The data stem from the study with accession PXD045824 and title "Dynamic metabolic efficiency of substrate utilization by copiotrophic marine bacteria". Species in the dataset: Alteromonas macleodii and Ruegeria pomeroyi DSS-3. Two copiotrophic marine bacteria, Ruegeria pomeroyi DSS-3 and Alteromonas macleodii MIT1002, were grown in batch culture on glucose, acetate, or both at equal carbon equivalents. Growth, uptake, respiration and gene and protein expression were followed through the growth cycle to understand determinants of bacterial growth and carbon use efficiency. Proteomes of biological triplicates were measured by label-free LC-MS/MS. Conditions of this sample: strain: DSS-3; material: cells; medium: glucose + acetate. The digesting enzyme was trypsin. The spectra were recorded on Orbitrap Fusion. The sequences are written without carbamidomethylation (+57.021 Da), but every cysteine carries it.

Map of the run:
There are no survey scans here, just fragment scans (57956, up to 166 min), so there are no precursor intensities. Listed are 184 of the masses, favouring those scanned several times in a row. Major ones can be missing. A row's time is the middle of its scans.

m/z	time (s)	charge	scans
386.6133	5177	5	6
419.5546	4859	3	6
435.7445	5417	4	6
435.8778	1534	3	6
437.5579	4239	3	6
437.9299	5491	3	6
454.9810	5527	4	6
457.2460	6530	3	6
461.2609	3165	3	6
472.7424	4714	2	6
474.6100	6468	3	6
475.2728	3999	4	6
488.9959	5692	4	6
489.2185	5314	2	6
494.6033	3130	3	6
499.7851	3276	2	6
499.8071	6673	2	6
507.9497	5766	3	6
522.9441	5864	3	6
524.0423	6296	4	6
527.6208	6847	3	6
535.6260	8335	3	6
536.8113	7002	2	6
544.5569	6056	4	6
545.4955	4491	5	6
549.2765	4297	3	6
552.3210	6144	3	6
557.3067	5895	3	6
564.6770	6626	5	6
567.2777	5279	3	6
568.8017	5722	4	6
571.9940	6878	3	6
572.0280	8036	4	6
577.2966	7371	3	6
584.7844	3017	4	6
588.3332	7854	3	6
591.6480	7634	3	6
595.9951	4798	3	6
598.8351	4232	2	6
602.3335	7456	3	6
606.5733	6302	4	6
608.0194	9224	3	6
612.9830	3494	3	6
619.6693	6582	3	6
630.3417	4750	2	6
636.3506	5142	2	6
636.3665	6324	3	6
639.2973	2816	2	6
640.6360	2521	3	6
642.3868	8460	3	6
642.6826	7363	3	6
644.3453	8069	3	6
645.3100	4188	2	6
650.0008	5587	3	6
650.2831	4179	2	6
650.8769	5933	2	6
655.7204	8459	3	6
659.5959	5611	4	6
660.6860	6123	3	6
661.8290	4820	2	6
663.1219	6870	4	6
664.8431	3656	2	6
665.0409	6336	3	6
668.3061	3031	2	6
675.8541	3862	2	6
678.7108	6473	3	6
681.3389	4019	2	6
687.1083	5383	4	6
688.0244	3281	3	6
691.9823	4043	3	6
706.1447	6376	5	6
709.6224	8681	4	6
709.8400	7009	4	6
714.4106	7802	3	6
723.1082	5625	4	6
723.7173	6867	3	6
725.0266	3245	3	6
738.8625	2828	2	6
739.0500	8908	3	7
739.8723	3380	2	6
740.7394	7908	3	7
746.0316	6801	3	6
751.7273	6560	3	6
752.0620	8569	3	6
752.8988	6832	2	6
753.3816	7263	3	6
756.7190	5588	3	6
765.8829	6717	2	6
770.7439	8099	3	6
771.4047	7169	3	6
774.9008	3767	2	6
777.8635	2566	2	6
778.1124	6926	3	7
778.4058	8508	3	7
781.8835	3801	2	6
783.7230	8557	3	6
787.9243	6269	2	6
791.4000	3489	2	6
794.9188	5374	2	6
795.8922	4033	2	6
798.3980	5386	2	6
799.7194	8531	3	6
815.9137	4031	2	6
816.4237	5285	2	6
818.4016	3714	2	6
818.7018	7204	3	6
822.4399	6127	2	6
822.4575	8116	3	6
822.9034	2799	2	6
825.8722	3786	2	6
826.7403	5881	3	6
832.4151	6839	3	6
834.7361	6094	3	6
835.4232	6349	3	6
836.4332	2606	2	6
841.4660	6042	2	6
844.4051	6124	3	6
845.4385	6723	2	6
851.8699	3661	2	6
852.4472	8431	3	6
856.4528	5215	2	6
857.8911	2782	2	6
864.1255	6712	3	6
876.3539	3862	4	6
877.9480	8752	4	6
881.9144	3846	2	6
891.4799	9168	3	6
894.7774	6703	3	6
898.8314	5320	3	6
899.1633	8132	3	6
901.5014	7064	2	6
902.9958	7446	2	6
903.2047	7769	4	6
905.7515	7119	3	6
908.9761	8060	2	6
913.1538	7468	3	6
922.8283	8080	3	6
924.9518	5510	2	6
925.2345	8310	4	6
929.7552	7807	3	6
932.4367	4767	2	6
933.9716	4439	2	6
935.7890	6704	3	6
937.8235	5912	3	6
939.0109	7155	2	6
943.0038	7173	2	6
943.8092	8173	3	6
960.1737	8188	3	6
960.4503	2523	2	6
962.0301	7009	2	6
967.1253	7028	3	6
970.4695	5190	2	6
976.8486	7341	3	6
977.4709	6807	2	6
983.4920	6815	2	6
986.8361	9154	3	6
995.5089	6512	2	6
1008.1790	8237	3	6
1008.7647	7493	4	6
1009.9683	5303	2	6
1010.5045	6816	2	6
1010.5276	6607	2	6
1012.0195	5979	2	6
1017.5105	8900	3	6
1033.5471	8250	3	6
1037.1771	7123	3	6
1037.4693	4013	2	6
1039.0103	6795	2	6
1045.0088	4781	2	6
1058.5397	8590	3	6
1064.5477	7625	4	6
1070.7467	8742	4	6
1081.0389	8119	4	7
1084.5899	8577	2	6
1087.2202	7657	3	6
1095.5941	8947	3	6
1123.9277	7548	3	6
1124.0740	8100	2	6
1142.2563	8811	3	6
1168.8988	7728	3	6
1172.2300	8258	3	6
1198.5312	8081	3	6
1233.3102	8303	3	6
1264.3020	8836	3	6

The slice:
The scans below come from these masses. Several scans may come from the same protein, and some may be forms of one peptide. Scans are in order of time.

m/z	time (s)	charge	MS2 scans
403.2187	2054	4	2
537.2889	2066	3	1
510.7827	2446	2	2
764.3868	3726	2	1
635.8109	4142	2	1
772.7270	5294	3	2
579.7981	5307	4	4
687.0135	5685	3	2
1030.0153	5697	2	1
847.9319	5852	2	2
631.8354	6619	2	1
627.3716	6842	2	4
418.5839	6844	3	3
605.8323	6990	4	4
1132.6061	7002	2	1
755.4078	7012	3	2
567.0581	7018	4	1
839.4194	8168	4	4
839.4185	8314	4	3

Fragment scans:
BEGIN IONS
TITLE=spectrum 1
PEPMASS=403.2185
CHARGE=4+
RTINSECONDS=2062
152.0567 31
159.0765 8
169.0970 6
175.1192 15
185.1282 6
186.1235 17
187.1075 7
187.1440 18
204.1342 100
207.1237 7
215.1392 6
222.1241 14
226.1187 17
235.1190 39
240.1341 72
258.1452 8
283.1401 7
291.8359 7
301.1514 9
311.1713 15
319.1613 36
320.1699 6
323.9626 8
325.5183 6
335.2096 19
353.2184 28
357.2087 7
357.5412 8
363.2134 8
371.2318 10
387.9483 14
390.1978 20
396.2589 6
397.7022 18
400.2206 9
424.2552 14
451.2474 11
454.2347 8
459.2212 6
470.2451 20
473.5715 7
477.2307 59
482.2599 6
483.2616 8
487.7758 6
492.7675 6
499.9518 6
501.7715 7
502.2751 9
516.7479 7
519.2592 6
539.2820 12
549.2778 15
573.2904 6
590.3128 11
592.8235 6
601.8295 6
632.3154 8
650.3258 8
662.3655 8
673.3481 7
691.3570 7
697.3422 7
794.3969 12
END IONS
Fragment matches: 204.1342 -> y2, 240.1341 -> b2-H2O, 477.2307 -> y5, 235.1190 -> internal-PH, 319.1613 -> y3, 353.2184 -> b3-H2O, 390.1978 -> y4, 187.1440 -> internal-TL-CO, 186.1235 -> y2-H2O, 424.2552 -> b4-H2O, 539.2820 -> b5-H2O, 451.2474 -> b8-H2O(2+), 590.3128 -> y6, 371.2318 -> b3, 301.1514 -> y3-H2O, 363.2134 -> internal-KPH, 258.1452 -> b2, 454.2347 -> y9-H2O(2+), 159.0765 -> internal-SA, 187.1075 -> y2-NH3, 673.3481 -> y7-H2O, 691.3570 -> y7, 501.7715 -> b9-H2O(2+), 207.1237 -> internal-PH-CO, 459.2212 -> y5-H2O, 185.1282 -> internal-IA, 215.1392 -> internal-TL, 601.8295 -> b11-H2O(2+), 573.2904 -> y6-NH3
Leading candidate: EKIADKPHTLSADGK
Match probability: 0.99
Source protein: NADH:ubiquinone oxidoreductase 41 kD complex I subunit (nuoE, Q5LPR9)

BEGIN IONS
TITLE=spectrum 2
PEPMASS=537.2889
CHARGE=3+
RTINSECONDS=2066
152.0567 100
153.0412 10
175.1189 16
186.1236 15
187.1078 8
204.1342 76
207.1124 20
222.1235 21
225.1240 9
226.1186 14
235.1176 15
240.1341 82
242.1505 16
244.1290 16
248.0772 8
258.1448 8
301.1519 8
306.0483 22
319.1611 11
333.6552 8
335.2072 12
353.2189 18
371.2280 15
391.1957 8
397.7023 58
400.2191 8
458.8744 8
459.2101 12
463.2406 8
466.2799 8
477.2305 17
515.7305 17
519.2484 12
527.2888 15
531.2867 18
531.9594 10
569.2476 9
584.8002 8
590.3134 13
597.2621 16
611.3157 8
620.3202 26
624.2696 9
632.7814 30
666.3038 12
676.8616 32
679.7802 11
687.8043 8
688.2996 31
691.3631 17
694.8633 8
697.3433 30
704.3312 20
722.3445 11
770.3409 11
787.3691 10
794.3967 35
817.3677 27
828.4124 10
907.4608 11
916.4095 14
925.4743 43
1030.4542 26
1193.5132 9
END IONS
The same neutral mass as scan 1, in a different charge state and at about the same time. Recurring here: that scan's b2, b3, y2, y3, y5, y6 and y7.
Fragment matches: 240.1341 -> b2-H2O, 204.1342 -> y2, 925.4743 -> y9, 676.8616 -> y13(2+), 620.3202 -> y12(2+), 353.2189 -> b3-H2O, 531.2867 -> prec-H2O(3+), 477.2305 -> y5, 691.3631 -> y7, 527.2888 -> y10(2+), 371.2280 -> b3, 590.3134 -> y6, 907.4608 -> y9-H2O, 319.1611 -> y3, 258.1448 -> b2, 584.8002 -> y11(2+), 463.2406 -> y9(2+), 301.1519 -> y3-H2O, 611.3157 -> y12-H2O(2+), 694.8633 -> b13-H2O(2+), 187.1078 -> y2-NH3
Leading candidate: EKIADKPHTLSADGK
Match probability: 0.99
Source protein: NADH:ubiquinone oxidoreductase 41 kD complex I subunit (nuoE, Q5LPR9)
Apparently also in the isolation window: KGDVTSNDPCAYRK, 3+, precursor 537.59. Ions: 186.1236 -> b2, 400.2191 -> b4, 466.2799 -> y3, 697.3433 -> y5, 794.3967 -> y6, 817.3677 -> b8

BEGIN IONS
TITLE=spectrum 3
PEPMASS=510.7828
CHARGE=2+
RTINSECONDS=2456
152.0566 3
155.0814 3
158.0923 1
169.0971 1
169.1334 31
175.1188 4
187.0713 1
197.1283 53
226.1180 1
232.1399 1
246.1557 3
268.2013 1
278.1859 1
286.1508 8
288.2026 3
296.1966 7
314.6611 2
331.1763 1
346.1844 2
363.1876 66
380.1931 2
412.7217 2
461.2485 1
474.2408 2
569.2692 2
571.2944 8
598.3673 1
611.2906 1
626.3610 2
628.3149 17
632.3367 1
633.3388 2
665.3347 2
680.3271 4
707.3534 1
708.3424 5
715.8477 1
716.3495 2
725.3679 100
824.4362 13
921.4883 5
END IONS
Fragment matches: 725.3679 -> y7, 363.1876 -> y7(2+), 197.1283 -> b2, 169.1334 -> a2, 628.3149 -> y6, 824.4362 -> y8, 571.2944 -> y5, 286.1508 -> y5(2+), 296.1966 -> b3, 708.3424 -> y7-NH3, 921.4883 -> y9, 175.1188 -> y1, 155.0814 -> internal-PG, 314.6611 -> y6(2+), 346.1844 -> y3, 412.7217 -> y8(2+), 380.1931 -> internal-PGPQ, 474.2408 -> y4, 278.1859 -> b3-H2O, 226.1180 -> internal-PQ, 268.2013 -> a3, 611.2906 -> y6-NH3, 158.0923 -> y1-NH3, 232.1399 -> y2, 461.2485 -> y9(2+)
Leading candidate: VPVPGPQNGR
Match probability: 0.99
Source protein: NADH:ubiquinone oxidoreductase 41 kD complex I subunit (nuoE, Q5LPR9)

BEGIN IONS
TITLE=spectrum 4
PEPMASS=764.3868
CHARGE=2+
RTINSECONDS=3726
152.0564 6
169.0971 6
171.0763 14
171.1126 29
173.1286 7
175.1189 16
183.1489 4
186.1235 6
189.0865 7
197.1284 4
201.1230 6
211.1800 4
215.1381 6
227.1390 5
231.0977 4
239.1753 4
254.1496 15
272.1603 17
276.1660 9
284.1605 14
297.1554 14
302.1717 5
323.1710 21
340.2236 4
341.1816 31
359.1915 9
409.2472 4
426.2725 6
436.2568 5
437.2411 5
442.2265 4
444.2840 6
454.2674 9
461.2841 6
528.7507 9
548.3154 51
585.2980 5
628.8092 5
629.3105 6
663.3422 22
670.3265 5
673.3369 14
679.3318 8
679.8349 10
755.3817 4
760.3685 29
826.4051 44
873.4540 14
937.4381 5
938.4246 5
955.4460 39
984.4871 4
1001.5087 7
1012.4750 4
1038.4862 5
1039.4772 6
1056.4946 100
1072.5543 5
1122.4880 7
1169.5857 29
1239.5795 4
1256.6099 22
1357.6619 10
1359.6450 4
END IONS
Fragment matches: 1056.4946 -> y9, 548.3154 -> y5, 826.4051 -> y7, 955.4460 -> y8, 341.1816 -> b4-H2O, 171.1126 -> b2, 1169.5857 -> y10, 663.3422 -> y6, 1256.6099 -> y11, 272.1603 -> b3, 175.1189 -> y1, 254.1496 -> b3-H2O, 171.0763 -> internal-TS-H2O, 284.1605 -> internal-LTS-H2O, 1357.6619 -> y12, 679.8349 -> y12(2+) 13C, 276.1660 -> y2, 359.1915 -> b4, 454.2674 -> b5-H2O, 528.7507 -> y9(2+), 679.3318 -> y12(2+), 189.0865 -> internal-TS, 173.1286 -> internal-SL-CO, 629.3105 -> y11(2+) 13C, 461.2841 -> y4, 1039.4772 -> y9-NH3, 201.1230 -> internal-SL, 186.1235 -> internal-GK, 215.1381 -> internal-LT, 628.8092 -> y11(2+), 937.4381 -> y8-H2O, 585.2980 -> y10(2+), 1038.4862 -> y9-H2O, 670.3265 -> y12-H2O(2+), 302.1717 -> internal-LTS, 938.4246 -> y8-NH3, 197.1284 -> internal-LT-H2O, 231.0977 -> internal-TE, 755.3817 -> prec-H2O(2+), 1239.5795 -> y11-NH3
Leading candidate: GLTSLTEYDSGKTR
Match probability: 0.99
Source protein: NADH:ubiquinone oxidoreductase 41 kD complex I subunit (nuoE, Q5LPR9)

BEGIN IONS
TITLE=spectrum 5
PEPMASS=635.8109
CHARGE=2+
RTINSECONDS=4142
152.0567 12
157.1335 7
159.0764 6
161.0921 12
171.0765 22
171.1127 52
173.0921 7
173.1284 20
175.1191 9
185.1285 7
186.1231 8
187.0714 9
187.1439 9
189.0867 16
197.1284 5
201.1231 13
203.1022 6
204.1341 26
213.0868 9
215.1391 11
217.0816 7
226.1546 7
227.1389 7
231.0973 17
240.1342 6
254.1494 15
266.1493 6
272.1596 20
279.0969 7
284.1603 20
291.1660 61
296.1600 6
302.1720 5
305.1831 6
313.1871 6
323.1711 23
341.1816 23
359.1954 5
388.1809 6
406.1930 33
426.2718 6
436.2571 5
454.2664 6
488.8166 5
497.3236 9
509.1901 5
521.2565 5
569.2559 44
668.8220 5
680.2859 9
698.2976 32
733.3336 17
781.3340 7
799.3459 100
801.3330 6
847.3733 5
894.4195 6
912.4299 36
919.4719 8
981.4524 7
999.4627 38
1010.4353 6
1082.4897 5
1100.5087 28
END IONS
Compared with scan 4, this peptide measures about 257.15 Da lighter. The peaks in common include that scan's b2, b3 and b4. Moved by the same mass: that scan's y4 to 204.1341 (y2 here), y5 to 291.1660 (y3 here), y6 to 406.1930 (y4 here), y7 to 569.2559 (y5 here), y8 to 698.2976 (y6 here).
Fragment matches: 799.3459 -> y7, 291.1660 -> y3, 171.1127 -> b2, 569.2559 -> y5, 999.4627 -> y9, 912.4299 -> y8, 406.1930 -> y4, 698.2976 -> y6, 1100.5087 -> y10, 204.1341 -> y2, 341.1816 -> b4-H2O, 171.0765 -> internal-TS-H2O, 272.1596 -> b3, 284.1603 -> internal-LTS-H2O, 173.1284 -> internal-SL-CO, 231.0973 -> internal-TE, 189.0867 -> internal-TS, 254.1494 -> b3-H2O, 201.1231 -> internal-SL, 161.0921 -> internal-TS-CO, 215.1391 -> internal-LT, 680.2859 -> y6-H2O, 213.0868 -> internal-TE-H2O, 187.1439 -> internal-LT-CO, 186.1231 -> y2-H2O, 279.0969 -> internal-YD, 981.4524 -> y9-H2O, 781.3340 -> y7-H2O, 203.1022 -> internal-TE-CO, 894.4195 -> y8-H2O, 454.2664 -> b5-H2O, 388.1809 -> y4-H2O, 197.1284 -> internal-LT-H2O, 359.1954 -> b4, 1082.4897 -> y10-H2O, 509.1901 -> internal-TEYD, 302.1720 -> internal-LTS
Leading candidate: GLTSLTEYDSGK
Match probability: 0.99
Source protein: NADH:ubiquinone oxidoreductase 41 kD complex I subunit (nuoE, Q5LPR9)

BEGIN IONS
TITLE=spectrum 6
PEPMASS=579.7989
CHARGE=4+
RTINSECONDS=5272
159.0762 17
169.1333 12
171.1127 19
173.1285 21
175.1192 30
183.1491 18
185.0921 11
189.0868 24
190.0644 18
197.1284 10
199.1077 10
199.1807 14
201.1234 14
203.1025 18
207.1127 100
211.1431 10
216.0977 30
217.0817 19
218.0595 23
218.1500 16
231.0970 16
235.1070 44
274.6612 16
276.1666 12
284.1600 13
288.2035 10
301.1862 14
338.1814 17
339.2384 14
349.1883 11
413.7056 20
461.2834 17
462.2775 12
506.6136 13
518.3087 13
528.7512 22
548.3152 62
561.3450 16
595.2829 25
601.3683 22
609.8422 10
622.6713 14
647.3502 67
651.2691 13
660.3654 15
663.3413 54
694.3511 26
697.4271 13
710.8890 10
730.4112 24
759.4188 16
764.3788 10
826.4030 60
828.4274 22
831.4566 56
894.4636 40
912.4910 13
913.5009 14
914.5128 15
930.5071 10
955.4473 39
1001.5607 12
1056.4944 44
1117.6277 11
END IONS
Against scan 4, the neutral mass is about 788.41 Da heavier. Shared peaks include scan 4's y2, y4, y5, y6, y7, y8, y9 and y9(2+).
Fragment matches: 207.1127 -> a2, 548.3152 -> y5, 826.4030 -> y7, 663.3413 -> y6, 235.1070 -> b2, 1056.4944 -> y9, 955.4473 -> y8, 175.1192 -> y1, 828.4274 -> y15(2+), 528.7512 -> y9(2+), 413.7056 -> y7(2+), 461.2834 -> y4, 274.6612 -> y5(2+), 622.6713 -> y17(3+), 339.2384 -> internal-PLK, 276.1666 -> y2, 764.3788 -> y14(2+)
Leading candidate: YASEPLKGLTSLTEYDSGKTR
Match probability: 0.99
Source protein: NADH:ubiquinone oxidoreductase 41 kD complex I subunit (nuoE, Q5LPR9)
Apparently also in the isolation window: RVVYEPVSLVQEYR, 3+, precursor 579.65. Ions: 338.1814 -> y2, 518.3087 -> b4, 595.2829 -> y4, 647.3502 -> b5, 694.3511 -> y5, 894.4636 -> y7, 930.5071 -> b8

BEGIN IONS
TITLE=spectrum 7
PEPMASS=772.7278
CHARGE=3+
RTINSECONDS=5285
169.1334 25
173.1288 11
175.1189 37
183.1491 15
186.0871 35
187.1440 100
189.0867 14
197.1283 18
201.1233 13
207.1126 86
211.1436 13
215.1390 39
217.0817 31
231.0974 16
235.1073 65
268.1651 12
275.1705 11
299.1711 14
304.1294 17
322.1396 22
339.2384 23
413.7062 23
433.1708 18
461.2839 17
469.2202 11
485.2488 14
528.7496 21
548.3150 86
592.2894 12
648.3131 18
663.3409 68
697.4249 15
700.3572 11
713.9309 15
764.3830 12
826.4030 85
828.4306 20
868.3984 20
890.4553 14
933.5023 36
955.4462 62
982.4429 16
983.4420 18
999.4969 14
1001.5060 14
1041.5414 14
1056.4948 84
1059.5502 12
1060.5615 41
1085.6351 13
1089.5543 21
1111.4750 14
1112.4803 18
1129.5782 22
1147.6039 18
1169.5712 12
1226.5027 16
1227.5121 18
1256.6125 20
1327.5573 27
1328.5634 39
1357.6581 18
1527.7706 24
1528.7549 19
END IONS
Same neutral mass as scan 6, at another charge and at about the same time. Recurring here: scan 6's y6, y7, y7(2+), y8, y9, y9(2+), y14(2+) and y15(2+).
Fragment matches: 187.1440 -> internal-LT-CO, 548.3150 -> y5, 207.1126 -> a2, 826.4030 -> y7, 1056.4948 -> y9, 663.3409 -> y6, 235.1073 -> b2, 955.4462 -> y8, 1060.5615 -> b10, 215.1390 -> internal-LT, 175.1189 -> y1, 933.5023 -> y17(2+), 217.0817 -> internal-SE, 1527.7706 -> y14, 413.7062 -> y7(2+), 339.2384 -> internal-PLK, 322.1396 -> b3, 1129.5782 -> b11-H2O, 528.7496 -> y9(2+), 828.4306 -> y15(2+), 1256.6125 -> y11, 197.1283 -> internal-LT-H2O, 1357.6581 -> y12, 1147.6039 -> b11, 433.1708 -> b4-H2O, 461.2839 -> y4, 304.1294 -> b3-H2O, 231.0974 -> internal-TE, 183.1491 -> internal-PL-CO, 1041.5414 -> y19(2+), 189.0867 -> internal-TS, 211.1436 -> internal-PL, 201.1233 -> internal-SL, 1169.5712 -> y10, 764.3830 -> y14(2+), 469.2202 -> y8-H2O(2+), 173.1288 -> internal-SL-CO
Leading candidate: YASEPLKGLTSLTEYDSGKTR
Match probability: 0.99
Source protein: NADH:ubiquinone oxidoreductase 41 kD complex I subunit (nuoE, Q5LPR9)

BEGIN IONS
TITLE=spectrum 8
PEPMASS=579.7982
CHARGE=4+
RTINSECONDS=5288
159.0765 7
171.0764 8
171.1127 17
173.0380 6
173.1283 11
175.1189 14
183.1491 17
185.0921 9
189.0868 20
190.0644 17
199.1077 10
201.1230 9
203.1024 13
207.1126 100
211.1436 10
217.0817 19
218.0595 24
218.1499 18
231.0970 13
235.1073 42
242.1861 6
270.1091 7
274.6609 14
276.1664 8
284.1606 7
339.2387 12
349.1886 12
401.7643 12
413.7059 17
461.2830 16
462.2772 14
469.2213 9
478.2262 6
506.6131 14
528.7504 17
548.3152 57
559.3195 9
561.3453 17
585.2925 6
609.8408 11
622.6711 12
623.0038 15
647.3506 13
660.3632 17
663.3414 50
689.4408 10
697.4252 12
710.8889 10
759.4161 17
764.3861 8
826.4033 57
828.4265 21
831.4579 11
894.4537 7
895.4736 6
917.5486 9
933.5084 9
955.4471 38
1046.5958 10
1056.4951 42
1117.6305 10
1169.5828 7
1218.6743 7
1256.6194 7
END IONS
The same neutral mass as scan 7, at another charge and at about the same time. The peaks in common include that scan's y8, y9, y9(2+), y10, y11, y14(2+), y15(2+) and y17(2+).
Fragment matches: 207.1126 -> a2, 548.3152 -> y5, 826.4033 -> y7, 663.3414 -> y6, 235.1073 -> b2, 1056.4951 -> y9, 955.4471 -> y8, 828.4265 -> y15(2+), 189.0868 -> internal-TS, 217.0817 -> internal-SE, 413.7059 -> y7(2+), 171.1127 -> internal-GL, 528.7504 -> y9(2+), 183.1491 -> internal-PL-CO, 461.2830 -> y4, 623.0038 -> y17(3+) 13C, 175.1189 -> y1, 274.6609 -> y5(2+), 231.0970 -> internal-TE, 203.1024 -> internal-TE-CO, 339.2387 -> internal-PLK, 622.6711 -> y17(3+), 173.1283 -> internal-SL-CO, 211.1436 -> internal-PL, 201.1230 -> internal-SL, 933.5084 -> y17(2+), 469.2213 -> y8-H2O(2+), 764.3861 -> y14(2+), 276.1664 -> y2, 171.0764 -> internal-TS-H2O, 159.0765 -> internal-AS, 1256.6194 -> y11, 1169.5828 -> y10, 242.1861 -> internal-LK, 585.2925 -> y10(2+), 478.2262 -> y8(2+)
Leading candidate: YASEPLKGLTSLTEYDSGKTR
Match probability: 0.99
Source protein: NADH:ubiquinone oxidoreductase 41 kD complex I subunit (nuoE, Q5LPR9)
Apparently also in the isolation window: CGPTTTAEDLKVLMAK, 3+, precursor 578.96. Ions: 218.0595 -> b2, 218.1499 -> y2, 349.1886 -> y3, 462.2772 -> y4, 561.3453 -> y5, 689.4408 -> y6, 917.5486 -> y8, 1046.5958 -> y9, 1117.6305 -> y10, 1218.6743 -> y11

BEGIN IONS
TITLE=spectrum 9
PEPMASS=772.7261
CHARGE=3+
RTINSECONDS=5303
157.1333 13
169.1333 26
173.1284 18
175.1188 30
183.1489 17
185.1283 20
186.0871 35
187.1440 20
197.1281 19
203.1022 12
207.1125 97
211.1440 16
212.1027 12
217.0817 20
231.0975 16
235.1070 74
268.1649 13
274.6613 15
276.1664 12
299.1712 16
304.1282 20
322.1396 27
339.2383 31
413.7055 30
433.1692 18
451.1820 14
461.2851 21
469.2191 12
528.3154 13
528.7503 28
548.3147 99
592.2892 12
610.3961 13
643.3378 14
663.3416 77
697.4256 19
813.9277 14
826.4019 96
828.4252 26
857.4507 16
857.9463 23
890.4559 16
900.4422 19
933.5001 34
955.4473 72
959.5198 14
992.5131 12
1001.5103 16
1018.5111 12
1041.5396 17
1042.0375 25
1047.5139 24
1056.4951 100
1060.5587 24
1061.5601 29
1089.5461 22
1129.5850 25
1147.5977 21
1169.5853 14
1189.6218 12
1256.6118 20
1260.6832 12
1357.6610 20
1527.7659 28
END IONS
Same precursor as scan 7 and at about the same time. Recurring here: that scan's y9(2+), y10, y11, y12, y14, y15(2+), y17(2+) and y19(2+).
Fragment matches: 1056.4951 -> y9, 548.3147 -> y5, 207.1125 -> a2, 826.4019 -> y7, 663.3416 -> y6, 235.1070 -> b2, 955.4473 -> y8, 933.5001 -> y17(2+), 339.2383 -> internal-PLK, 413.7055 -> y7(2+), 175.1188 -> y1, 1061.5601 -> b10 13C, 528.7503 -> y9(2+), 1527.7659 -> y14, 322.1396 -> b3, 828.4252 -> y15(2+), 1129.5850 -> b11-H2O, 1042.0375 -> y19(2+) 13C, 1060.5587 -> b10, 1147.5977 -> b11, 461.2851 -> y4, 1256.6118 -> y11, 304.1282 -> b3-H2O, 217.0817 -> internal-SE, 1357.6610 -> y12, 433.1692 -> b4-H2O, 183.1489 -> internal-PL-CO, 1041.5396 -> y19(2+), 231.0975 -> internal-TE, 211.1440 -> internal-PL, 274.6613 -> y5(2+), 451.1820 -> b4, 1169.5853 -> y10, 959.5198 -> b9, 610.3961 -> internal-PLKGLT, 469.2191 -> y8-H2O(2+), 203.1022 -> internal-TE-CO, 276.1664 -> y2, 1260.6832 -> b12
Leading candidate: YASEPLKGLTSLTEYDSGKTR
Match probability: 0.99
Source protein: NADH:ubiquinone oxidoreductase 41 kD complex I subunit (nuoE, Q5LPR9)

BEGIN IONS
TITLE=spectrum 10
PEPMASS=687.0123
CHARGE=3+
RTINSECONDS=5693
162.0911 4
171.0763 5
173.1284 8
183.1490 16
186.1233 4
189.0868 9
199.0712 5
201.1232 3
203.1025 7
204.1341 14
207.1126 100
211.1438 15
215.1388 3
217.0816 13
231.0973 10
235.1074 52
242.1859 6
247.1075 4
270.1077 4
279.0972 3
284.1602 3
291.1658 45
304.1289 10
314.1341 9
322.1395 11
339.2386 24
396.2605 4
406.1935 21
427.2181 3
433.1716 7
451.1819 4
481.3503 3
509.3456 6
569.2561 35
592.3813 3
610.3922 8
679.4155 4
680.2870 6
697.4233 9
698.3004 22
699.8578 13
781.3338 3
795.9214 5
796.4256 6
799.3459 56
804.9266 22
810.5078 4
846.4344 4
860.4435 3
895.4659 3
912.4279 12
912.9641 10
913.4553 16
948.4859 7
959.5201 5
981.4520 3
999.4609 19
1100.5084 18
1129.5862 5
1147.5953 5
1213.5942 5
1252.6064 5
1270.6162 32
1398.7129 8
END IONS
Relative to scan 9, the neutral mass is about 257.14 Da lighter. Shared peaks include scan 9's b2, b3, b4, b9 and b11. Shifted by that mass: that scan's y5 to 291.1658 (y3 here), y6 to 406.1935 (y4 here), y7 to 569.2561 (y5 here), y8 to 698.3004 (y6 here), y9 to 799.3459 (y7 here).
Fragment matches: 207.1126 -> a2, 799.3459 -> y7, 235.1074 -> b2, 291.1658 -> y3, 569.2561 -> y5, 1270.6162 -> y12, 339.2386 -> internal-PLK, 698.3004 -> y6, 804.9266 -> y15(2+), 406.1935 -> y4, 999.4609 -> y9, 1100.5084 -> y10, 183.1490 -> internal-PL-CO, 211.1438 -> internal-PL, 204.1341 -> y2, 699.8578 -> y13(2+), 217.0816 -> internal-SE, 912.4279 -> y8, 322.1395 -> b3, 912.9641 -> y17(2+), 231.0973 -> internal-TE, 304.1289 -> b3-H2O, 314.1341 -> internal-SEP, 189.0868 -> internal-TS, 173.1284 -> internal-SL-CO, 610.3922 -> internal-PLKGLT, 1398.7129 -> y13, 203.1025 -> internal-TE-CO, 948.4859 -> y18(2+), 433.1716 -> b4-H2O, 509.3456 -> internal-PLKGL, 796.4256 -> y15-H2O(2+) 13C, 242.1859 -> internal-LK, 680.2870 -> y6-H2O, 1147.5953 -> b11, 1213.5942 -> y11, 959.5201 -> b9, 1252.6064 -> y12-H2O, 795.9214 -> y15-H2O(2+), 1129.5862 -> b11-H2O, 199.0712 -> internal-SE-H2O, 171.0763 -> internal-TS-H2O, 396.2605 -> internal-PLKG, 846.4344 -> b8, 186.1233 -> y2-H2O, 451.1819 -> b4, 860.4435 -> y16-H2O(2+), 981.4520 -> y9-H2O, 781.3338 -> y7-H2O, 201.1232 -> internal-SL, 215.1388 -> internal-LT, 279.0972 -> internal-YD, 427.2181 -> internal-SEPL
Leading candidate: YASEPLKGLTSLTEYDSGK
Match probability: 0.99
Source protein: NADH:ubiquinone oxidoreductase 41 kD complex I subunit (nuoE, Q5LPR9)

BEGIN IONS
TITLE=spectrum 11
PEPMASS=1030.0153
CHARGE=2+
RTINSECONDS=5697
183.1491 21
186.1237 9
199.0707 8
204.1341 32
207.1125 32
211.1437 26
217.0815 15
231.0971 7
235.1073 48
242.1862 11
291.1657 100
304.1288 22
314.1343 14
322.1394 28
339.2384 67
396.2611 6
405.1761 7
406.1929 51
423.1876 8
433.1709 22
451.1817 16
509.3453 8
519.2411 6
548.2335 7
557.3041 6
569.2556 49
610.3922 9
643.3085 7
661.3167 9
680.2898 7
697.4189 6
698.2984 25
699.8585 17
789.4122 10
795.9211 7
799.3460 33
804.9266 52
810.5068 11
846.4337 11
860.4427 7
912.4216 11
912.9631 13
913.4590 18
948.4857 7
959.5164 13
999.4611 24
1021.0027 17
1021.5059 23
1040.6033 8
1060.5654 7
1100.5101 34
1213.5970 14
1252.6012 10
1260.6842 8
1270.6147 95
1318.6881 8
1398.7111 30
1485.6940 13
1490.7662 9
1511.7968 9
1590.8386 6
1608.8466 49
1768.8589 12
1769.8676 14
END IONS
The same neutral mass as scan 10, in a different charge state and at about the same time. Recurring here: scan 10's y10, y11, y12, y13, y13(2+), y15(2+), y17(2+) and y18(2+).
Fragment matches: 291.1657 -> y3, 1270.6147 -> y12, 339.2384 -> internal-PLK, 804.9266 -> y15(2+), 406.1929 -> y4, 1608.8466 -> y15, 569.2556 -> y5, 235.1073 -> b2, 1100.5101 -> y10, 799.3460 -> y7, 204.1341 -> y2, 207.1125 -> a2, 1398.7111 -> y13, 322.1394 -> b3, 211.1437 -> internal-PL, 698.2984 -> y6, 999.4611 -> y9, 1021.5059 -> prec-NH3(2+), 304.1288 -> b3-H2O, 433.1709 -> b4-H2O, 183.1491 -> internal-PL-CO, 913.4590 -> y17(2+) 13C, 699.8585 -> y13(2+), 1021.0027 -> prec-H2O(2+), 451.1817 -> b4, 217.0815 -> internal-SE, 314.1343 -> internal-SEP, 1769.8676 -> b16 13C, 1213.5970 -> y11, 912.9631 -> y17(2+), 959.5164 -> b9, 1768.8589 -> b16, 912.4216 -> y8, 242.1862 -> internal-LK, 846.4337 -> b8, 1252.6012 -> y12-H2O, 789.4122 -> b7, 661.3167 -> b6, 1490.7662 -> b14, 610.3922 -> internal-PLKGLT, 186.1237 -> y2-H2O, 1511.7968 -> y14, 509.3453 -> internal-PLKGL, 199.0707 -> internal-SE-H2O, 423.1876 -> a4, 1260.6842 -> b12, 643.3085 -> b6-H2O, 231.0971 -> internal-TE, 1060.5654 -> b10, 795.9211 -> y15-H2O(2+), 860.4427 -> y16-H2O(2+), 548.2335 -> b5, 680.2898 -> y6-H2O, 948.4857 -> y18(2+), 1590.8386 -> y15-H2O, 396.2611 -> internal-PLKG
Leading candidate: YASEPLKGLTSLTEYDSGK
Match probability: 0.99
Source protein: NADH:ubiquinone oxidoreductase 41 kD complex I subunit (nuoE, Q5LPR9)

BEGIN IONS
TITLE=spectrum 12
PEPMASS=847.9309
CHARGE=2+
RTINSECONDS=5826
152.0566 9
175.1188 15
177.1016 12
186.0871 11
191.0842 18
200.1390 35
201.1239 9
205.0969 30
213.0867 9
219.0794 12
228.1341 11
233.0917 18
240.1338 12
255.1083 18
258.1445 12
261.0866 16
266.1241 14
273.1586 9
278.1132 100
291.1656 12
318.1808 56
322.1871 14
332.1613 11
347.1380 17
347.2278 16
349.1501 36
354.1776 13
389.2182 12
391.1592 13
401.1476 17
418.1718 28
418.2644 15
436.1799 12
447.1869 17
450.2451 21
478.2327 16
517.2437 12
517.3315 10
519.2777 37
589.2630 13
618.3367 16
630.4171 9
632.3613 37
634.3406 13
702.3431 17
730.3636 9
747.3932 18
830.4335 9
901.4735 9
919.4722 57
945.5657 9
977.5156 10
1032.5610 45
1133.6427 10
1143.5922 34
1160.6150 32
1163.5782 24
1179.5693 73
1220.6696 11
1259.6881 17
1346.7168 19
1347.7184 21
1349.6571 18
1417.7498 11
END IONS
Fragment matches: 278.1132 -> b2, 919.4722 -> y9, 1032.5610 -> y10, 519.2777 -> y5, 632.3613 -> y6, 349.1501 -> b3, 200.1390 -> internal-VQ-CO, 1143.5922 -> y11-NH3, 1160.6150 -> y11, 418.1718 -> b4-H2O, 1347.7184 -> y13 13C, 1346.7168 -> y13, 747.3932 -> y7, 1259.6881 -> y12, 261.0866 -> b2-NH3, 347.2278 -> y3, 436.1799 -> b4, 258.1445 -> internal-ASV, 240.1338 -> internal-ASV-H2O, 517.2437 -> b5-H2O, 186.0871 -> internal-NA, 1417.7498 -> y14, 228.1341 -> internal-VQ, 830.4335 -> y8-H2O, 201.1239 -> internal-TV, 730.3636 -> y7-NH3
Leading candidate: YNASVQLATDIGDTVK
Match probability: 0.99
Source protein: NADH:ubiquinone oxidoreductase 41 kD complex I subunit (nuoE, Q5LPR9)

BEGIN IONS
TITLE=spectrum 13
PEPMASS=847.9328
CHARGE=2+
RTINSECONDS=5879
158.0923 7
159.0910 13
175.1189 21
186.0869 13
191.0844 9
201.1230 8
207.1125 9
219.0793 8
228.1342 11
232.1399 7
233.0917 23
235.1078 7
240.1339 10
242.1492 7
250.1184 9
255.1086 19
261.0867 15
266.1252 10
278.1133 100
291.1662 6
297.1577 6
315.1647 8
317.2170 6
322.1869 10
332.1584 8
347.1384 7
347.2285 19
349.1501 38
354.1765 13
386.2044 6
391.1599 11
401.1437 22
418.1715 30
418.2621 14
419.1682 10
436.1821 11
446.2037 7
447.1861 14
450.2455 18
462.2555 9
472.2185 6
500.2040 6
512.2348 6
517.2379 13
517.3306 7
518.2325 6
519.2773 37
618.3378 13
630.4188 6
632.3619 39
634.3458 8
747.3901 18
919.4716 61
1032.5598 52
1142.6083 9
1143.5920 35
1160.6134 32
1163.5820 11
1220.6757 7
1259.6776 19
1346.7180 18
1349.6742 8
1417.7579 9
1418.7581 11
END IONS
The same precursor as scan 12. Shared peaks include scan 12's y6, y7, y9, y10, y11, y12, y13 and y14.
Fragment matches: 278.1133 -> b2, 919.4716 -> y9, 1032.5598 -> y10, 632.3619 -> y6, 349.1501 -> b3, 519.2773 -> y5, 1143.5920 -> y11-NH3, 1160.6134 -> y11, 418.1715 -> b4-H2O, 1259.6776 -> y12, 347.2285 -> y3, 747.3901 -> y7, 1346.7180 -> y13, 261.0867 -> b2-NH3, 186.0869 -> internal-NA, 517.2379 -> b5-H2O, 436.1821 -> b4, 1418.7581 -> y14 13C, 228.1342 -> internal-VQ, 250.1184 -> a2, 1417.7579 -> y14, 462.2555 -> y4, 1142.6083 -> y11-H2O, 315.1647 -> internal-SVQ, 201.1230 -> internal-TV, 158.0923 -> internal-NA-CO, 242.1492 -> internal-QL, 297.1577 -> internal-SVQ-H2O, 386.2044 -> internal-ASVQ
Leading candidate: YNASVQLATDIGDTVK
Match probability: 0.99
Source protein: NADH:ubiquinone oxidoreductase 41 kD complex I subunit (nuoE, Q5LPR9)

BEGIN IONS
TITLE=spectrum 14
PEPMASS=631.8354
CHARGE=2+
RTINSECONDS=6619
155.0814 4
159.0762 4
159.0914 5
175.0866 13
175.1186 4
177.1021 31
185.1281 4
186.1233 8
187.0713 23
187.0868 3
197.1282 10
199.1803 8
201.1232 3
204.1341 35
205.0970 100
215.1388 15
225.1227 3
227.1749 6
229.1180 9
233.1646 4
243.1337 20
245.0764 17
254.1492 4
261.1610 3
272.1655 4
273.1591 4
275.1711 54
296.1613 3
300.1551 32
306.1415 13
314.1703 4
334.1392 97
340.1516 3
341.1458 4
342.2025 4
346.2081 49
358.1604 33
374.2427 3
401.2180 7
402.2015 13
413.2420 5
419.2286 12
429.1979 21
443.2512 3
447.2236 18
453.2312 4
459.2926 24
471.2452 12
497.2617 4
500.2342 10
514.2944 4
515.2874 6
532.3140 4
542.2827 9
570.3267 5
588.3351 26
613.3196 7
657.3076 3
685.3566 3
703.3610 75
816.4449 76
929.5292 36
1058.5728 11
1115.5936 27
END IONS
Fragment matches: 205.0970 -> b2, 334.1392 -> b3, 816.4449 -> y8, 703.3610 -> y7, 275.1711 -> y3, 346.2081 -> y4, 929.5292 -> y9, 204.1341 -> y2, 358.1604 -> internal-LDE, 300.1551 -> internal-GEL, 177.1021 -> a2, 1115.5936 -> y11, 588.3351 -> y6, 459.2926 -> y5, 187.0713 -> internal-GE, 429.1979 -> internal-DELA, 243.1337 -> internal-EL, 447.2236 -> b4, 245.0764 -> internal-DE, 215.1388 -> internal-EL-CO, 306.1415 -> a3, 471.2452 -> internal-ELLD, 419.2286 -> a4, 1058.5728 -> y10, 229.1180 -> internal-LD, 199.1803 -> internal-LL-CO, 186.1233 -> y2-H2O, 227.1749 -> internal-LL, 570.3267 -> y6-H2O, 413.2420 -> internal-GELL, 314.1703 -> internal-ELA, 342.2025 -> internal-LLD, 185.1281 -> internal-LA, 159.0762 -> internal-GE-CO, 225.1227 -> internal-EL-H2O, 296.1613 -> internal-ELA-H2O, 685.3566 -> y7-H2O, 187.0868 -> b2-H2O, 340.1516 -> internal-LDE-H2O, 201.1232 -> internal-LD-CO
Leading candidate: FGELLDELAAGK
Match probability: 0.99
Source protein: NADH:ubiquinone oxidoreductase 41 kD complex I subunit (nuoE, Q5LPR9)

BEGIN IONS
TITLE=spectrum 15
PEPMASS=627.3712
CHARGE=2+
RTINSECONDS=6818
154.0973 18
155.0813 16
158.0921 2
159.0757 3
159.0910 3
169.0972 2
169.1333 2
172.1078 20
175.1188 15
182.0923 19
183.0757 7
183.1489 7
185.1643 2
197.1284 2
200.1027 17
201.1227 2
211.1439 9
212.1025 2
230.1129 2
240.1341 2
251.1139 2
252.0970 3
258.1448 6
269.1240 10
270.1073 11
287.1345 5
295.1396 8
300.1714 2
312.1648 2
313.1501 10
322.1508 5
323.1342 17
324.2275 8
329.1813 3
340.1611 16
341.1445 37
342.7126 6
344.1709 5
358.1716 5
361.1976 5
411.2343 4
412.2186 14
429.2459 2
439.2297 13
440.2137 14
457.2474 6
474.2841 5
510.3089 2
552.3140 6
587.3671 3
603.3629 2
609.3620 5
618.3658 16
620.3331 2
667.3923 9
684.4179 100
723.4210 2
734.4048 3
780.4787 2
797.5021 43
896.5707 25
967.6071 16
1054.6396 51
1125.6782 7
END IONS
Fragment matches: 684.4179 -> y5, 1054.6396 -> y9, 797.5021 -> y6, 341.1445 -> b4-NH3, 896.5707 -> y7, 172.1078 -> a2, 182.0923 -> b2-H2O, 200.1027 -> b2, 967.6071 -> y8, 340.1611 -> b4-H2O, 618.3658 -> prec-H2O(2+), 175.1188 -> y1, 440.2137 -> b5-NH3, 439.2297 -> b5-H2O, 270.1073 -> b3-NH3, 269.1240 -> b3-H2O, 211.1439 -> internal-IP, 667.3923 -> y5-NH3, 324.2275 -> internal-IPL, 183.0757 -> b2-NH3, 1125.6782 -> y10, 183.1489 -> internal-IP-CO, 342.7126 -> y5(2+), 552.3140 -> b6-H2O, 258.1448 -> internal-SAV, 361.1976 -> y2, 474.2841 -> y3, 344.1709 -> y2-NH3, 287.1345 -> b3, 358.1716 -> b4, 159.0910 -> W immonium, 587.3671 -> y4, 329.1813 -> internal-ASAV, 159.0757 -> internal-AS, 780.4787 -> y6-NH3, 300.1714 -> internal-LW, 158.0921 -> y1-NH3, 212.1025 -> internal-ASA-H2O, 510.3089 -> internal-PLLW, 230.1129 -> internal-ASA, 240.1341 -> internal-SAV-H2O
Leading candidate: QASAVIPLLWR
Match probability: 0.99
Source protein: NADH:ubiquinone oxidoreductase 41 kD complex I subunit (nuoE, Q5LPR9)

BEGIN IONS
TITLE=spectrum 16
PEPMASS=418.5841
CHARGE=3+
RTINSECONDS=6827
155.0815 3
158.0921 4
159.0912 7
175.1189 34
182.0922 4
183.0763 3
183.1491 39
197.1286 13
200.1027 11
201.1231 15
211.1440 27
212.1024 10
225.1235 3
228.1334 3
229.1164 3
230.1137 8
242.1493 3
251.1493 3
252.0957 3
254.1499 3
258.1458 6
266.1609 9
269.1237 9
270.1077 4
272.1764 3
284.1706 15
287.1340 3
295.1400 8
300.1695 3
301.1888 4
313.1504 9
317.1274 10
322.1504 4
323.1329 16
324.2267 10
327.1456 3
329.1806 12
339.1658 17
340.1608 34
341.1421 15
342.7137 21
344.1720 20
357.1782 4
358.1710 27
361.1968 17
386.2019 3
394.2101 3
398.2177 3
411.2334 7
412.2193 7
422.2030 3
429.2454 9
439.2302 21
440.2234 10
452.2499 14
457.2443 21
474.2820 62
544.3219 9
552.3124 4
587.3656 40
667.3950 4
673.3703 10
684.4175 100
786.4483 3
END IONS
The same neutral mass as scan 15, at another charge and at about the same time. Shared peaks include that scan's b3, b4, y1, y2, y3, y4, y5 and y5(2+).
Fragment matches: 684.4175 -> y5, 474.2820 -> y3, 587.3656 -> y4, 183.1491 -> internal-IP-CO, 340.1608 -> b4-H2O, 175.1189 -> y1, 211.1440 -> internal-IP, 358.1710 -> b4, 342.7137 -> y5(2+), 439.2302 -> b5-H2O, 457.2443 -> b5, 344.1720 -> y2-NH3, 361.1968 -> y2, 341.1421 -> b4-NH3, 329.1806 -> internal-ASAV, 200.1027 -> b2, 212.1024 -> internal-ASA-H2O, 324.2267 -> internal-IPL, 269.1237 -> b3-H2O, 429.2454 -> a5, 230.1137 -> internal-ASA, 159.0912 -> W immonium, 258.1458 -> internal-SAV, 158.0921 -> y1-NH3, 182.0922 -> b2-H2O, 552.3124 -> b6-H2O, 270.1077 -> b3-NH3, 667.3950 -> y5-NH3, 287.1340 -> b3, 272.1764 -> internal-LW-CO, 183.0763 -> b2-NH3, 300.1695 -> internal-LW
Leading candidate: QASAVIPLLWR
Match probability: 0.99
Source protein: NADH:ubiquinone oxidoreductase 41 kD complex I subunit (nuoE, Q5LPR9)
Apparently also in the isolation window: QLDLLEFIHK, 3+, precursor 419.24. Ions: 242.1493 -> b2, 284.1706 -> y2, 357.1782 -> b3, 544.3219 -> y4, 673.3703 -> y5, 786.4483 -> y6

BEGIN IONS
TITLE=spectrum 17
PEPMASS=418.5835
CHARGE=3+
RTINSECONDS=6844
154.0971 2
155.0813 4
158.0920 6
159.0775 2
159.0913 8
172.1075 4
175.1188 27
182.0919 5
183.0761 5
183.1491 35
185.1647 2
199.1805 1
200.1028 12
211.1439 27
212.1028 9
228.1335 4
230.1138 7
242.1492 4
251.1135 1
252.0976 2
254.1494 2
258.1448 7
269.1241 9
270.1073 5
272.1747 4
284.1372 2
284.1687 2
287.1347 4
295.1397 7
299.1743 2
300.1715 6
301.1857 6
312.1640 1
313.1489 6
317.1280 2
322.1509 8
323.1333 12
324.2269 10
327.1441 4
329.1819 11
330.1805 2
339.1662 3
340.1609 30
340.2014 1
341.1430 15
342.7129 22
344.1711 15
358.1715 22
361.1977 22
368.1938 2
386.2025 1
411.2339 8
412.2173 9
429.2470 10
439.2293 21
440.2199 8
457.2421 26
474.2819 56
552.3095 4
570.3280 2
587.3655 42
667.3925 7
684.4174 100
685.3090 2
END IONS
The same neutral mass as scan 15, at another charge and at about the same time. Recurring here: that scan's b3, b4, y1, y2, y3, y4, y5 and y5(2+).
Fragment matches: 684.4174 -> y5, 474.2819 -> y3, 587.3655 -> y4, 183.1491 -> internal-IP-CO, 340.1609 -> b4-H2O, 175.1188 -> y1, 211.1439 -> internal-IP, 457.2421 -> b5, 358.1715 -> b4, 361.1977 -> y2, 342.7129 -> y5(2+), 439.2293 -> b5-H2O, 341.1430 -> b4-NH3, 344.1711 -> y2-NH3, 200.1028 -> b2, 329.1819 -> internal-ASAV, 324.2269 -> internal-IPL, 429.2470 -> a5, 269.1241 -> b3-H2O, 212.1028 -> internal-ASA-H2O, 159.0913 -> W immonium, 258.1448 -> internal-SAV, 230.1138 -> internal-ASA, 667.3925 -> y5-NH3, 300.1715 -> internal-LW, 158.0920 -> y1-NH3, 182.0919 -> b2-H2O, 183.0761 -> b2-NH3, 270.1073 -> b3-NH3, 272.1747 -> internal-LW-CO, 287.1347 -> b3, 552.3095 -> b6-H2O, 172.1075 -> a2, 159.0775 -> internal-AS, 570.3280 -> b6
Leading candidate: QASAVIPLLWR
Match probability: 0.99
Source protein: NADH:ubiquinone oxidoreductase 41 kD complex I subunit (nuoE, Q5LPR9)

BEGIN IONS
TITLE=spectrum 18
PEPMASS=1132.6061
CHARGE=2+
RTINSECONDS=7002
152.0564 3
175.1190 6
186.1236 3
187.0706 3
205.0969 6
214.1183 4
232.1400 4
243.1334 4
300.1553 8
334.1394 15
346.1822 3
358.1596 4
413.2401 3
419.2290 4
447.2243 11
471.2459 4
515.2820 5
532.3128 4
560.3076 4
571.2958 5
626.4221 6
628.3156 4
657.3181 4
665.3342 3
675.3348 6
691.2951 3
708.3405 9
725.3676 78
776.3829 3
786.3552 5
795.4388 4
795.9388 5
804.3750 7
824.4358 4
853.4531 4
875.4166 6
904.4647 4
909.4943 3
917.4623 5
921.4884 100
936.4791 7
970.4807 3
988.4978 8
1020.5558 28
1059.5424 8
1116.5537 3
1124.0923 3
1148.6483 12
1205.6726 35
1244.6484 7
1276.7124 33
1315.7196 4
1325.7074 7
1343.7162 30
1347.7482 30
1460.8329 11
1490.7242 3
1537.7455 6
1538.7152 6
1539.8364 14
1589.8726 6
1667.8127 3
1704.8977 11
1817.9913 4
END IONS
Relative to scan 14, the neutral mass is about 1001.54 Da heavier. Shared peaks include scan 14's b2, b3 and b4. Shifted by that mass: that scan's y2 to 1205.6726 (y12 here), y3 to 1276.7124 (y13 here), y4 to 1347.7482 (y14 here), y5 to 1460.8329 (y15 here), y6 to 1589.8726 (y16 here).
Fragment matches: 921.4884 -> y9, 725.3676 -> y7, 1205.6726 -> y12, 1276.7124 -> y13, 1343.7162 -> b13, 1347.7482 -> y14, 1020.5558 -> y10, 334.1394 -> b3, 1539.8364 -> b15, 1148.6483 -> y11, 447.2243 -> b4, 1460.8329 -> y15, 1704.8977 -> y17, 708.3405 -> y7-NH3, 988.4978 -> b9, 1059.5424 -> b10, 300.1553 -> internal-GEL, 1244.6484 -> b12, 1325.7074 -> b13-H2O, 804.3750 -> b7, 675.3348 -> b6, 1589.8726 -> y16, 205.0969 -> b2, 175.1190 -> y1, 917.4623 -> b8, 795.9388 -> y16(2+) 13C, 571.2958 -> y5, 243.1334 -> internal-EL, 795.4388 -> y16(2+), 628.3156 -> y6, 358.1596 -> internal-LDE, 471.2459 -> internal-ELLD, 532.3128 -> a5, 1817.9913 -> y18, 824.4358 -> y8, 1315.7196 -> a13, 560.3076 -> b5, 657.3181 -> b6-H2O, 419.2290 -> a4, 232.1400 -> y2, 904.4647 -> y9-NH3, 1124.0923 -> prec-NH3(2+), 346.1822 -> y3, 909.4943 -> y18(2+), 187.0706 -> internal-GE, 970.4807 -> b9-H2O, 776.3829 -> a7, 186.1236 -> internal-GK, 413.2401 -> internal-GELL, 1116.5537 -> b11
Leading candidate: FGELLDELAAGKVPVPGPQNGR
Match probability: 0.99
Source protein: NADH:ubiquinone oxidoreductase 41 kD complex I subunit (nuoE, Q5LPR9)

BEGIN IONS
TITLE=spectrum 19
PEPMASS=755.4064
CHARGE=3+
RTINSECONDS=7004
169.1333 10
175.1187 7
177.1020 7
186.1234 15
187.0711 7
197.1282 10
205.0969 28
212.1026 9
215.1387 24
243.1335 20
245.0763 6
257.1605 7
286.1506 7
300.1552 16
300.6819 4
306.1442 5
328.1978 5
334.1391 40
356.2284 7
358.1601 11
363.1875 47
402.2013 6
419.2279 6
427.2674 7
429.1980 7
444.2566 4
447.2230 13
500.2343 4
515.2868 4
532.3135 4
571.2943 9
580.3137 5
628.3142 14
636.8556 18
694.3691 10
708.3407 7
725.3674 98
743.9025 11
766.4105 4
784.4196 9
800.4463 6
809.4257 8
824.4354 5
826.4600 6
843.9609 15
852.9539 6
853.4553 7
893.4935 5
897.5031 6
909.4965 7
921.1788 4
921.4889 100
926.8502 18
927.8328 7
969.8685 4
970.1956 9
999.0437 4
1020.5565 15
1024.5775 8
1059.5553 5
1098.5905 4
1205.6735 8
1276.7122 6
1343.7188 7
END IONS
Same neutral mass as scan 18, at another charge and at about the same time. Shared peaks include scan 18's y6, y7, y8, y9, y10, y12, y13 and y18(2+).
Fragment matches: 921.4889 -> y9, 725.3674 -> y7, 363.1875 -> y7(2+), 334.1391 -> b3, 205.0969 -> b2, 215.1387 -> internal-EL-CO, 243.1335 -> internal-EL, 300.1552 -> internal-GEL, 1020.5565 -> y10, 186.1234 -> internal-GK, 628.3142 -> y6, 447.2230 -> b4, 358.1601 -> internal-LDE, 169.1333 -> internal-VP-CO, 197.1282 -> internal-VP, 571.2943 -> y5, 1205.6735 -> y12, 708.3407 -> y7-NH3, 286.1506 -> y5(2+), 909.4965 -> y18(2+), 177.1020 -> a2, 853.4553 -> y17(2+) 13C, 175.1187 -> y1, 356.2284 -> internal-AGKV, 429.1980 -> internal-DELA, 187.0711 -> internal-GE, 1343.7188 -> b13, 257.1605 -> internal-AGK, 419.2279 -> a4, 852.9539 -> y17(2+), 245.0763 -> internal-DE, 1276.7122 -> y13, 824.4354 -> y8, 328.1978 -> internal-AAGK, 306.1442 -> a3
Leading candidate: FGELLDELAAGKVPVPGPQNGR
Match probability: 0.99
Source protein: NADH:ubiquinone oxidoreductase 41 kD complex I subunit (nuoE, Q5LPR9)

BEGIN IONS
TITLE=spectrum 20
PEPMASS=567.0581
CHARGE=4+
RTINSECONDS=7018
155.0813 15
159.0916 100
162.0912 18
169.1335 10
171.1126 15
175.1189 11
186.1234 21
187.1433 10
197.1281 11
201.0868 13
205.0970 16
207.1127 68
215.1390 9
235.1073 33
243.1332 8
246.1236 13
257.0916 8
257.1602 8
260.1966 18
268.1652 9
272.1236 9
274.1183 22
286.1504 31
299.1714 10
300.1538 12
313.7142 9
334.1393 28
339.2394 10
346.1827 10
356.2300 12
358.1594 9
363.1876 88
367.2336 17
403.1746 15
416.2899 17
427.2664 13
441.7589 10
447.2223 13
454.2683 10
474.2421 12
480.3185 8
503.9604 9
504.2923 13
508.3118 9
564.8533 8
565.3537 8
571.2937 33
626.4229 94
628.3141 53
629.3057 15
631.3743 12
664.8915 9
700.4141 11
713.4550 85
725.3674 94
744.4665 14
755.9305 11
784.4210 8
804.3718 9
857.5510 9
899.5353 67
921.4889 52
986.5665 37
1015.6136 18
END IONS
Fragment matches: 725.3674 -> y7, 363.1876 -> y7(2+), 628.3141 -> y6, 921.4889 -> y9, 571.2937 -> y5, 286.1504 -> y5(2+), 334.1393 -> b3, 205.0970 -> b2, 447.2223 -> b4, 356.2300 -> internal-AGKV, 474.2421 -> y4, 300.1538 -> internal-GEL, 175.1189 -> y1, 346.1827 -> y3, 804.3718 -> b7, 358.1594 -> internal-LDE, 257.1602 -> internal-AGK
Leading candidate: FGELLDELAAGKVPVPGPQNGR via the M+1 peak
Match probability: 0.99
Source protein: NADH:ubiquinone oxidoreductase 41 kD complex I subunit (nuoE, Q5LPR9)

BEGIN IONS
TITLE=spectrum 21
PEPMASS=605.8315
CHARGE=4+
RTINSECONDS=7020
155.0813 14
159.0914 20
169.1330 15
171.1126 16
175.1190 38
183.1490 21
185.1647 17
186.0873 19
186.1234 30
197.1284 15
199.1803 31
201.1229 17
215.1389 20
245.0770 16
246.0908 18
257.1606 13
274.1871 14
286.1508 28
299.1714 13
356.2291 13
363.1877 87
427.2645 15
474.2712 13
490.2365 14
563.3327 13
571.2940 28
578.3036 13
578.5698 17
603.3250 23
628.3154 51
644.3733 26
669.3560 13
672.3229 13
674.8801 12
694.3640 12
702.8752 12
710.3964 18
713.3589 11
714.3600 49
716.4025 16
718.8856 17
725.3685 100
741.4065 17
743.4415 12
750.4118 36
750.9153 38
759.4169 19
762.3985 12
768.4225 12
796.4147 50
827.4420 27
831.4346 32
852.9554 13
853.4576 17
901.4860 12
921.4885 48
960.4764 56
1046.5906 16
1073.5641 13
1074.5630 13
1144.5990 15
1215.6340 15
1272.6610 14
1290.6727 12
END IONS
Relative to scan 18, this peptide measures about 156.10 Da heavier. The peaks in common include that scan's y1, y5, y6, y7 and y9. Moved by the same mass: scan 18's b3 to 490.2365 (b4 here), b4 to 603.3250 (b5 here), b5 to 716.4025 (b6 here), b6 to 831.4346 (b7 here), b7 to 960.4764 (b8 here).
Fragment matches: 725.3685 -> y7, 363.1877 -> y7(2+), 960.4764 -> b8, 628.3154 -> y6, 921.4885 -> y9, 175.1190 -> y1, 750.9153 -> b14(2+) 13C, 750.4118 -> b14(2+), 831.4346 -> b7, 186.1234 -> internal-GK, 286.1508 -> y5(2+), 571.2940 -> y5, 603.3250 -> b5, 853.4576 -> y17(2+) 13C, 741.4065 -> b14-H2O(2+), 245.0770 -> internal-DE, 716.4025 -> b6, 197.1284 -> internal-VP, 169.1330 -> internal-VP-CO, 1215.6340 -> b11, 1144.5990 -> b10, 1272.6610 -> b12, 155.0813 -> internal-PG, 490.2365 -> b4, 356.2291 -> internal-AGKV, 1074.5630 -> b9 13C, 852.9554 -> y17(2+), 257.1606 -> internal-AGK, 1073.5641 -> b9
Leading candidate: RFGELLDELAAGKVPVPGPQNGR
Match probability: 0.99
Source protein: NADH:ubiquinone oxidoreductase 41 kD complex I subunit (nuoE, Q5LPR9)

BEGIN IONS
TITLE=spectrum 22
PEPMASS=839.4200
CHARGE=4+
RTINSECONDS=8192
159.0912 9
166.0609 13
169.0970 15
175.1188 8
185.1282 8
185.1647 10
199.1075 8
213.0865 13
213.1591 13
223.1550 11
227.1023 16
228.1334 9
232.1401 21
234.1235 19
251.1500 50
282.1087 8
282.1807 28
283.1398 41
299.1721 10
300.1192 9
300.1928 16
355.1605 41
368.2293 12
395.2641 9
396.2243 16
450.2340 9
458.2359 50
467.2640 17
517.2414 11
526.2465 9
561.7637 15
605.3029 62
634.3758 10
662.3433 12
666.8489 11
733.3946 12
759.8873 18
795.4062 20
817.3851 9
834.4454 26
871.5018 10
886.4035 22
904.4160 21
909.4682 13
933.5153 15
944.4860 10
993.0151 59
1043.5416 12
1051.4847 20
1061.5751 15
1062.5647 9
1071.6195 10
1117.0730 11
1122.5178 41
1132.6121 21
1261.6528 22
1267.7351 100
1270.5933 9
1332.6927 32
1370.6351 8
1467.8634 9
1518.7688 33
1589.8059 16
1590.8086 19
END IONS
Fragment matches: 605.3029 -> b5, 993.0151 -> y18(2+), 251.1500 -> b2, 458.2359 -> y4, 1122.5178 -> b10, 355.1605 -> internal-PEQ, 283.1398 -> internal-PAN, 1518.7688 -> y13, 1332.6927 -> y12, 834.4454 -> y7, 1261.6528 -> y11, 886.4035 -> b8-H2O, 904.4160 -> b8, 1132.6121 -> y10, 232.1401 -> y2, 795.4062 -> y14(2+), 1051.4847 -> b9, 1590.8086 -> y14 13C, 759.8873 -> y13(2+), 467.2640 -> y8(2+), 227.1023 -> internal-PE, 396.2243 -> internal-PANL, 1589.8059 -> y14, 933.5153 -> y8, 561.7637 -> b10(2+), 169.0970 -> internal-PA, 1061.5751 -> y9, 213.0865 -> internal-PD, 662.3433 -> y18(3+), 733.3946 -> y6, 1043.5416 -> y19(2+), 223.1550 -> a2, 666.8489 -> y12(2+), 517.2414 -> b9-H2O(2+), 1117.0730 -> y20(2+), 299.1721 -> internal-ANL, 944.4860 -> y17(2+), 300.1192 -> internal-PDS, 526.2465 -> b9(2+), 228.1334 -> internal-NL, 817.3851 -> b7, 159.0912 -> W immonium, 199.1075 -> internal-TP, 1370.6351 -> b12, 282.1087 -> internal-PDS-H2O, 175.1188 -> y1, 185.1282 -> internal-LA
Leading candidate: LHPEQPDSFAFTPANLAWAEAQVTKFPEGR
Match probability: 0.99
Source protein: NADH:ubiquinone oxidoreductase 41 kD complex I subunit (nuoE, Q5LPR9)

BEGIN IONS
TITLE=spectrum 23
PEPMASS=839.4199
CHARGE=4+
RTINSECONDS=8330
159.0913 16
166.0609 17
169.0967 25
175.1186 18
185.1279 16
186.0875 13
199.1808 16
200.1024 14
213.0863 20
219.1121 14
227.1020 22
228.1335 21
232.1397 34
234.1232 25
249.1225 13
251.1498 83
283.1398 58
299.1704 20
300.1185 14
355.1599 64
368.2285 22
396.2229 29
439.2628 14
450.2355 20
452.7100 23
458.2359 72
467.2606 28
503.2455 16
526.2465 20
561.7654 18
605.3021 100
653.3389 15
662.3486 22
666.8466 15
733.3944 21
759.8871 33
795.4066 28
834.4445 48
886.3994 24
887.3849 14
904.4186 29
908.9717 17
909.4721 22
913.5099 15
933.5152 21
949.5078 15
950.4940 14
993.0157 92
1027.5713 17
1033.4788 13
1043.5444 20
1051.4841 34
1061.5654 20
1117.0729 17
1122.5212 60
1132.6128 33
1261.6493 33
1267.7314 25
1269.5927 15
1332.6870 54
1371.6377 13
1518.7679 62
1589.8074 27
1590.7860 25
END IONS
The same precursor as scan 22, but 2 min later. Recurring here: that scan's y13, y13(2+), y14, y14(2+), y18(2+), y18(3+), y19(2+) and y20(2+).
Fragment matches: 605.3021 -> b5, 993.0157 -> y18(2+), 251.1498 -> b2, 458.2359 -> y4, 355.1599 -> internal-PEQ, 1518.7679 -> y13, 1122.5212 -> b10, 283.1398 -> internal-PAN, 1332.6870 -> y12, 834.4445 -> y7, 232.1397 -> y2, 1051.4841 -> b9, 1261.6493 -> y11, 759.8871 -> y13(2+), 1132.6128 -> y10, 904.4186 -> b8, 396.2229 -> internal-PANL, 467.2606 -> y8(2+), 795.4066 -> y14(2+), 1589.8074 -> y14, 169.0967 -> internal-PA, 1590.7860 -> b29(2+), 886.3994 -> b8-H2O, 452.7100 -> b8(2+), 909.4721 -> y16(2+) 13C, 227.1020 -> internal-PE, 662.3486 -> y18(3+), 228.1335 -> internal-NL, 933.5152 -> y8, 733.3944 -> y6, 1043.5444 -> y19(2+), 526.2465 -> b9(2+), 299.1704 -> internal-ANL, 213.0863 -> internal-PD, 1061.5654 -> y9, 175.1186 -> y1, 561.7654 -> b10(2+), 1117.0729 -> y20(2+), 908.9717 -> y16(2+), 185.1279 -> internal-LA, 159.0913 -> W immonium, 653.3389 -> internal-PANLAW, 666.8466 -> y12(2+), 1269.5927 -> b11, 887.3849 -> b8-NH3, 300.1185 -> internal-PDS, 200.1024 -> internal-AQ, 219.1121 -> internal-FA, 1033.4788 -> b9-H2O, 249.1225 -> internal-FT, 186.0875 -> internal-AN
Leading candidate: LHPEQPDSFAFTPANLAWAEAQVTKFPEGR
Match probability: 0.99
Source protein: NADH:ubiquinone oxidoreductase 41 kD complex I subunit (nuoE, Q5LPR9)

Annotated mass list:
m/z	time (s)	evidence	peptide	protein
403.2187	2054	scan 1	EKIADKPHTLSADGK	nuoE
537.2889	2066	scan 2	EKIADKPHTLSADGK	nuoE
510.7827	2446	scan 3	VPVPGPQNGR	nuoE
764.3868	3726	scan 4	GLTSLTEYDSGKTR	nuoE
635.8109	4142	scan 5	GLTSLTEYDSGK	nuoE
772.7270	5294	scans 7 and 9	YASEPLKGLTSLTEYDSGKTR	nuoE
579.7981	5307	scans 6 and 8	YASEPLKGLTSLTEYDSGKTR	nuoE
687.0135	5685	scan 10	YASEPLKGLTSLTEYDSGK	nuoE
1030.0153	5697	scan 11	YASEPLKGLTSLTEYDSGK	nuoE
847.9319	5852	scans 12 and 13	YNASVQLATDIGDTVK	nuoE
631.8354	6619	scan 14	FGELLDELAAGK	nuoE
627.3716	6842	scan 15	QASAVIPLLWR	nuoE
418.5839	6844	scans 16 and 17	QASAVIPLLWR	nuoE
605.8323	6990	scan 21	RFGELLDELAAGKVPVPGPQNGR	nuoE
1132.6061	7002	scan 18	FGELLDELAAGKVPVPGPQNGR	nuoE
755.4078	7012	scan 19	FGELLDELAAGKVPVPGPQNGR	nuoE
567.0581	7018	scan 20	FGELLDELAAGKVPVPGPQNGR via the M+1 peak	nuoE
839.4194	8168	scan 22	LHPEQPDSFAFTPANLAWAEAQVTKFPEGR	nuoE
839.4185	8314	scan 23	LHPEQPDSFAFTPANLAWAEAQVTKFPEGR	nuoE

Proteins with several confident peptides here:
- Scans 1, 2, 3, 4, 5, 6, 7, 8, 9, 10, 11, 12, 13, 14, 15, 16, 17, 18, 19, 20, 21, 22 and 23: 12 peptides of NADH:ubiquinone oxidoreductase 41 kD complex I subunit (nuoE, Q5LPR9). These scans cover residues 5-45, 115-129 and 161-220 of its 414 residues.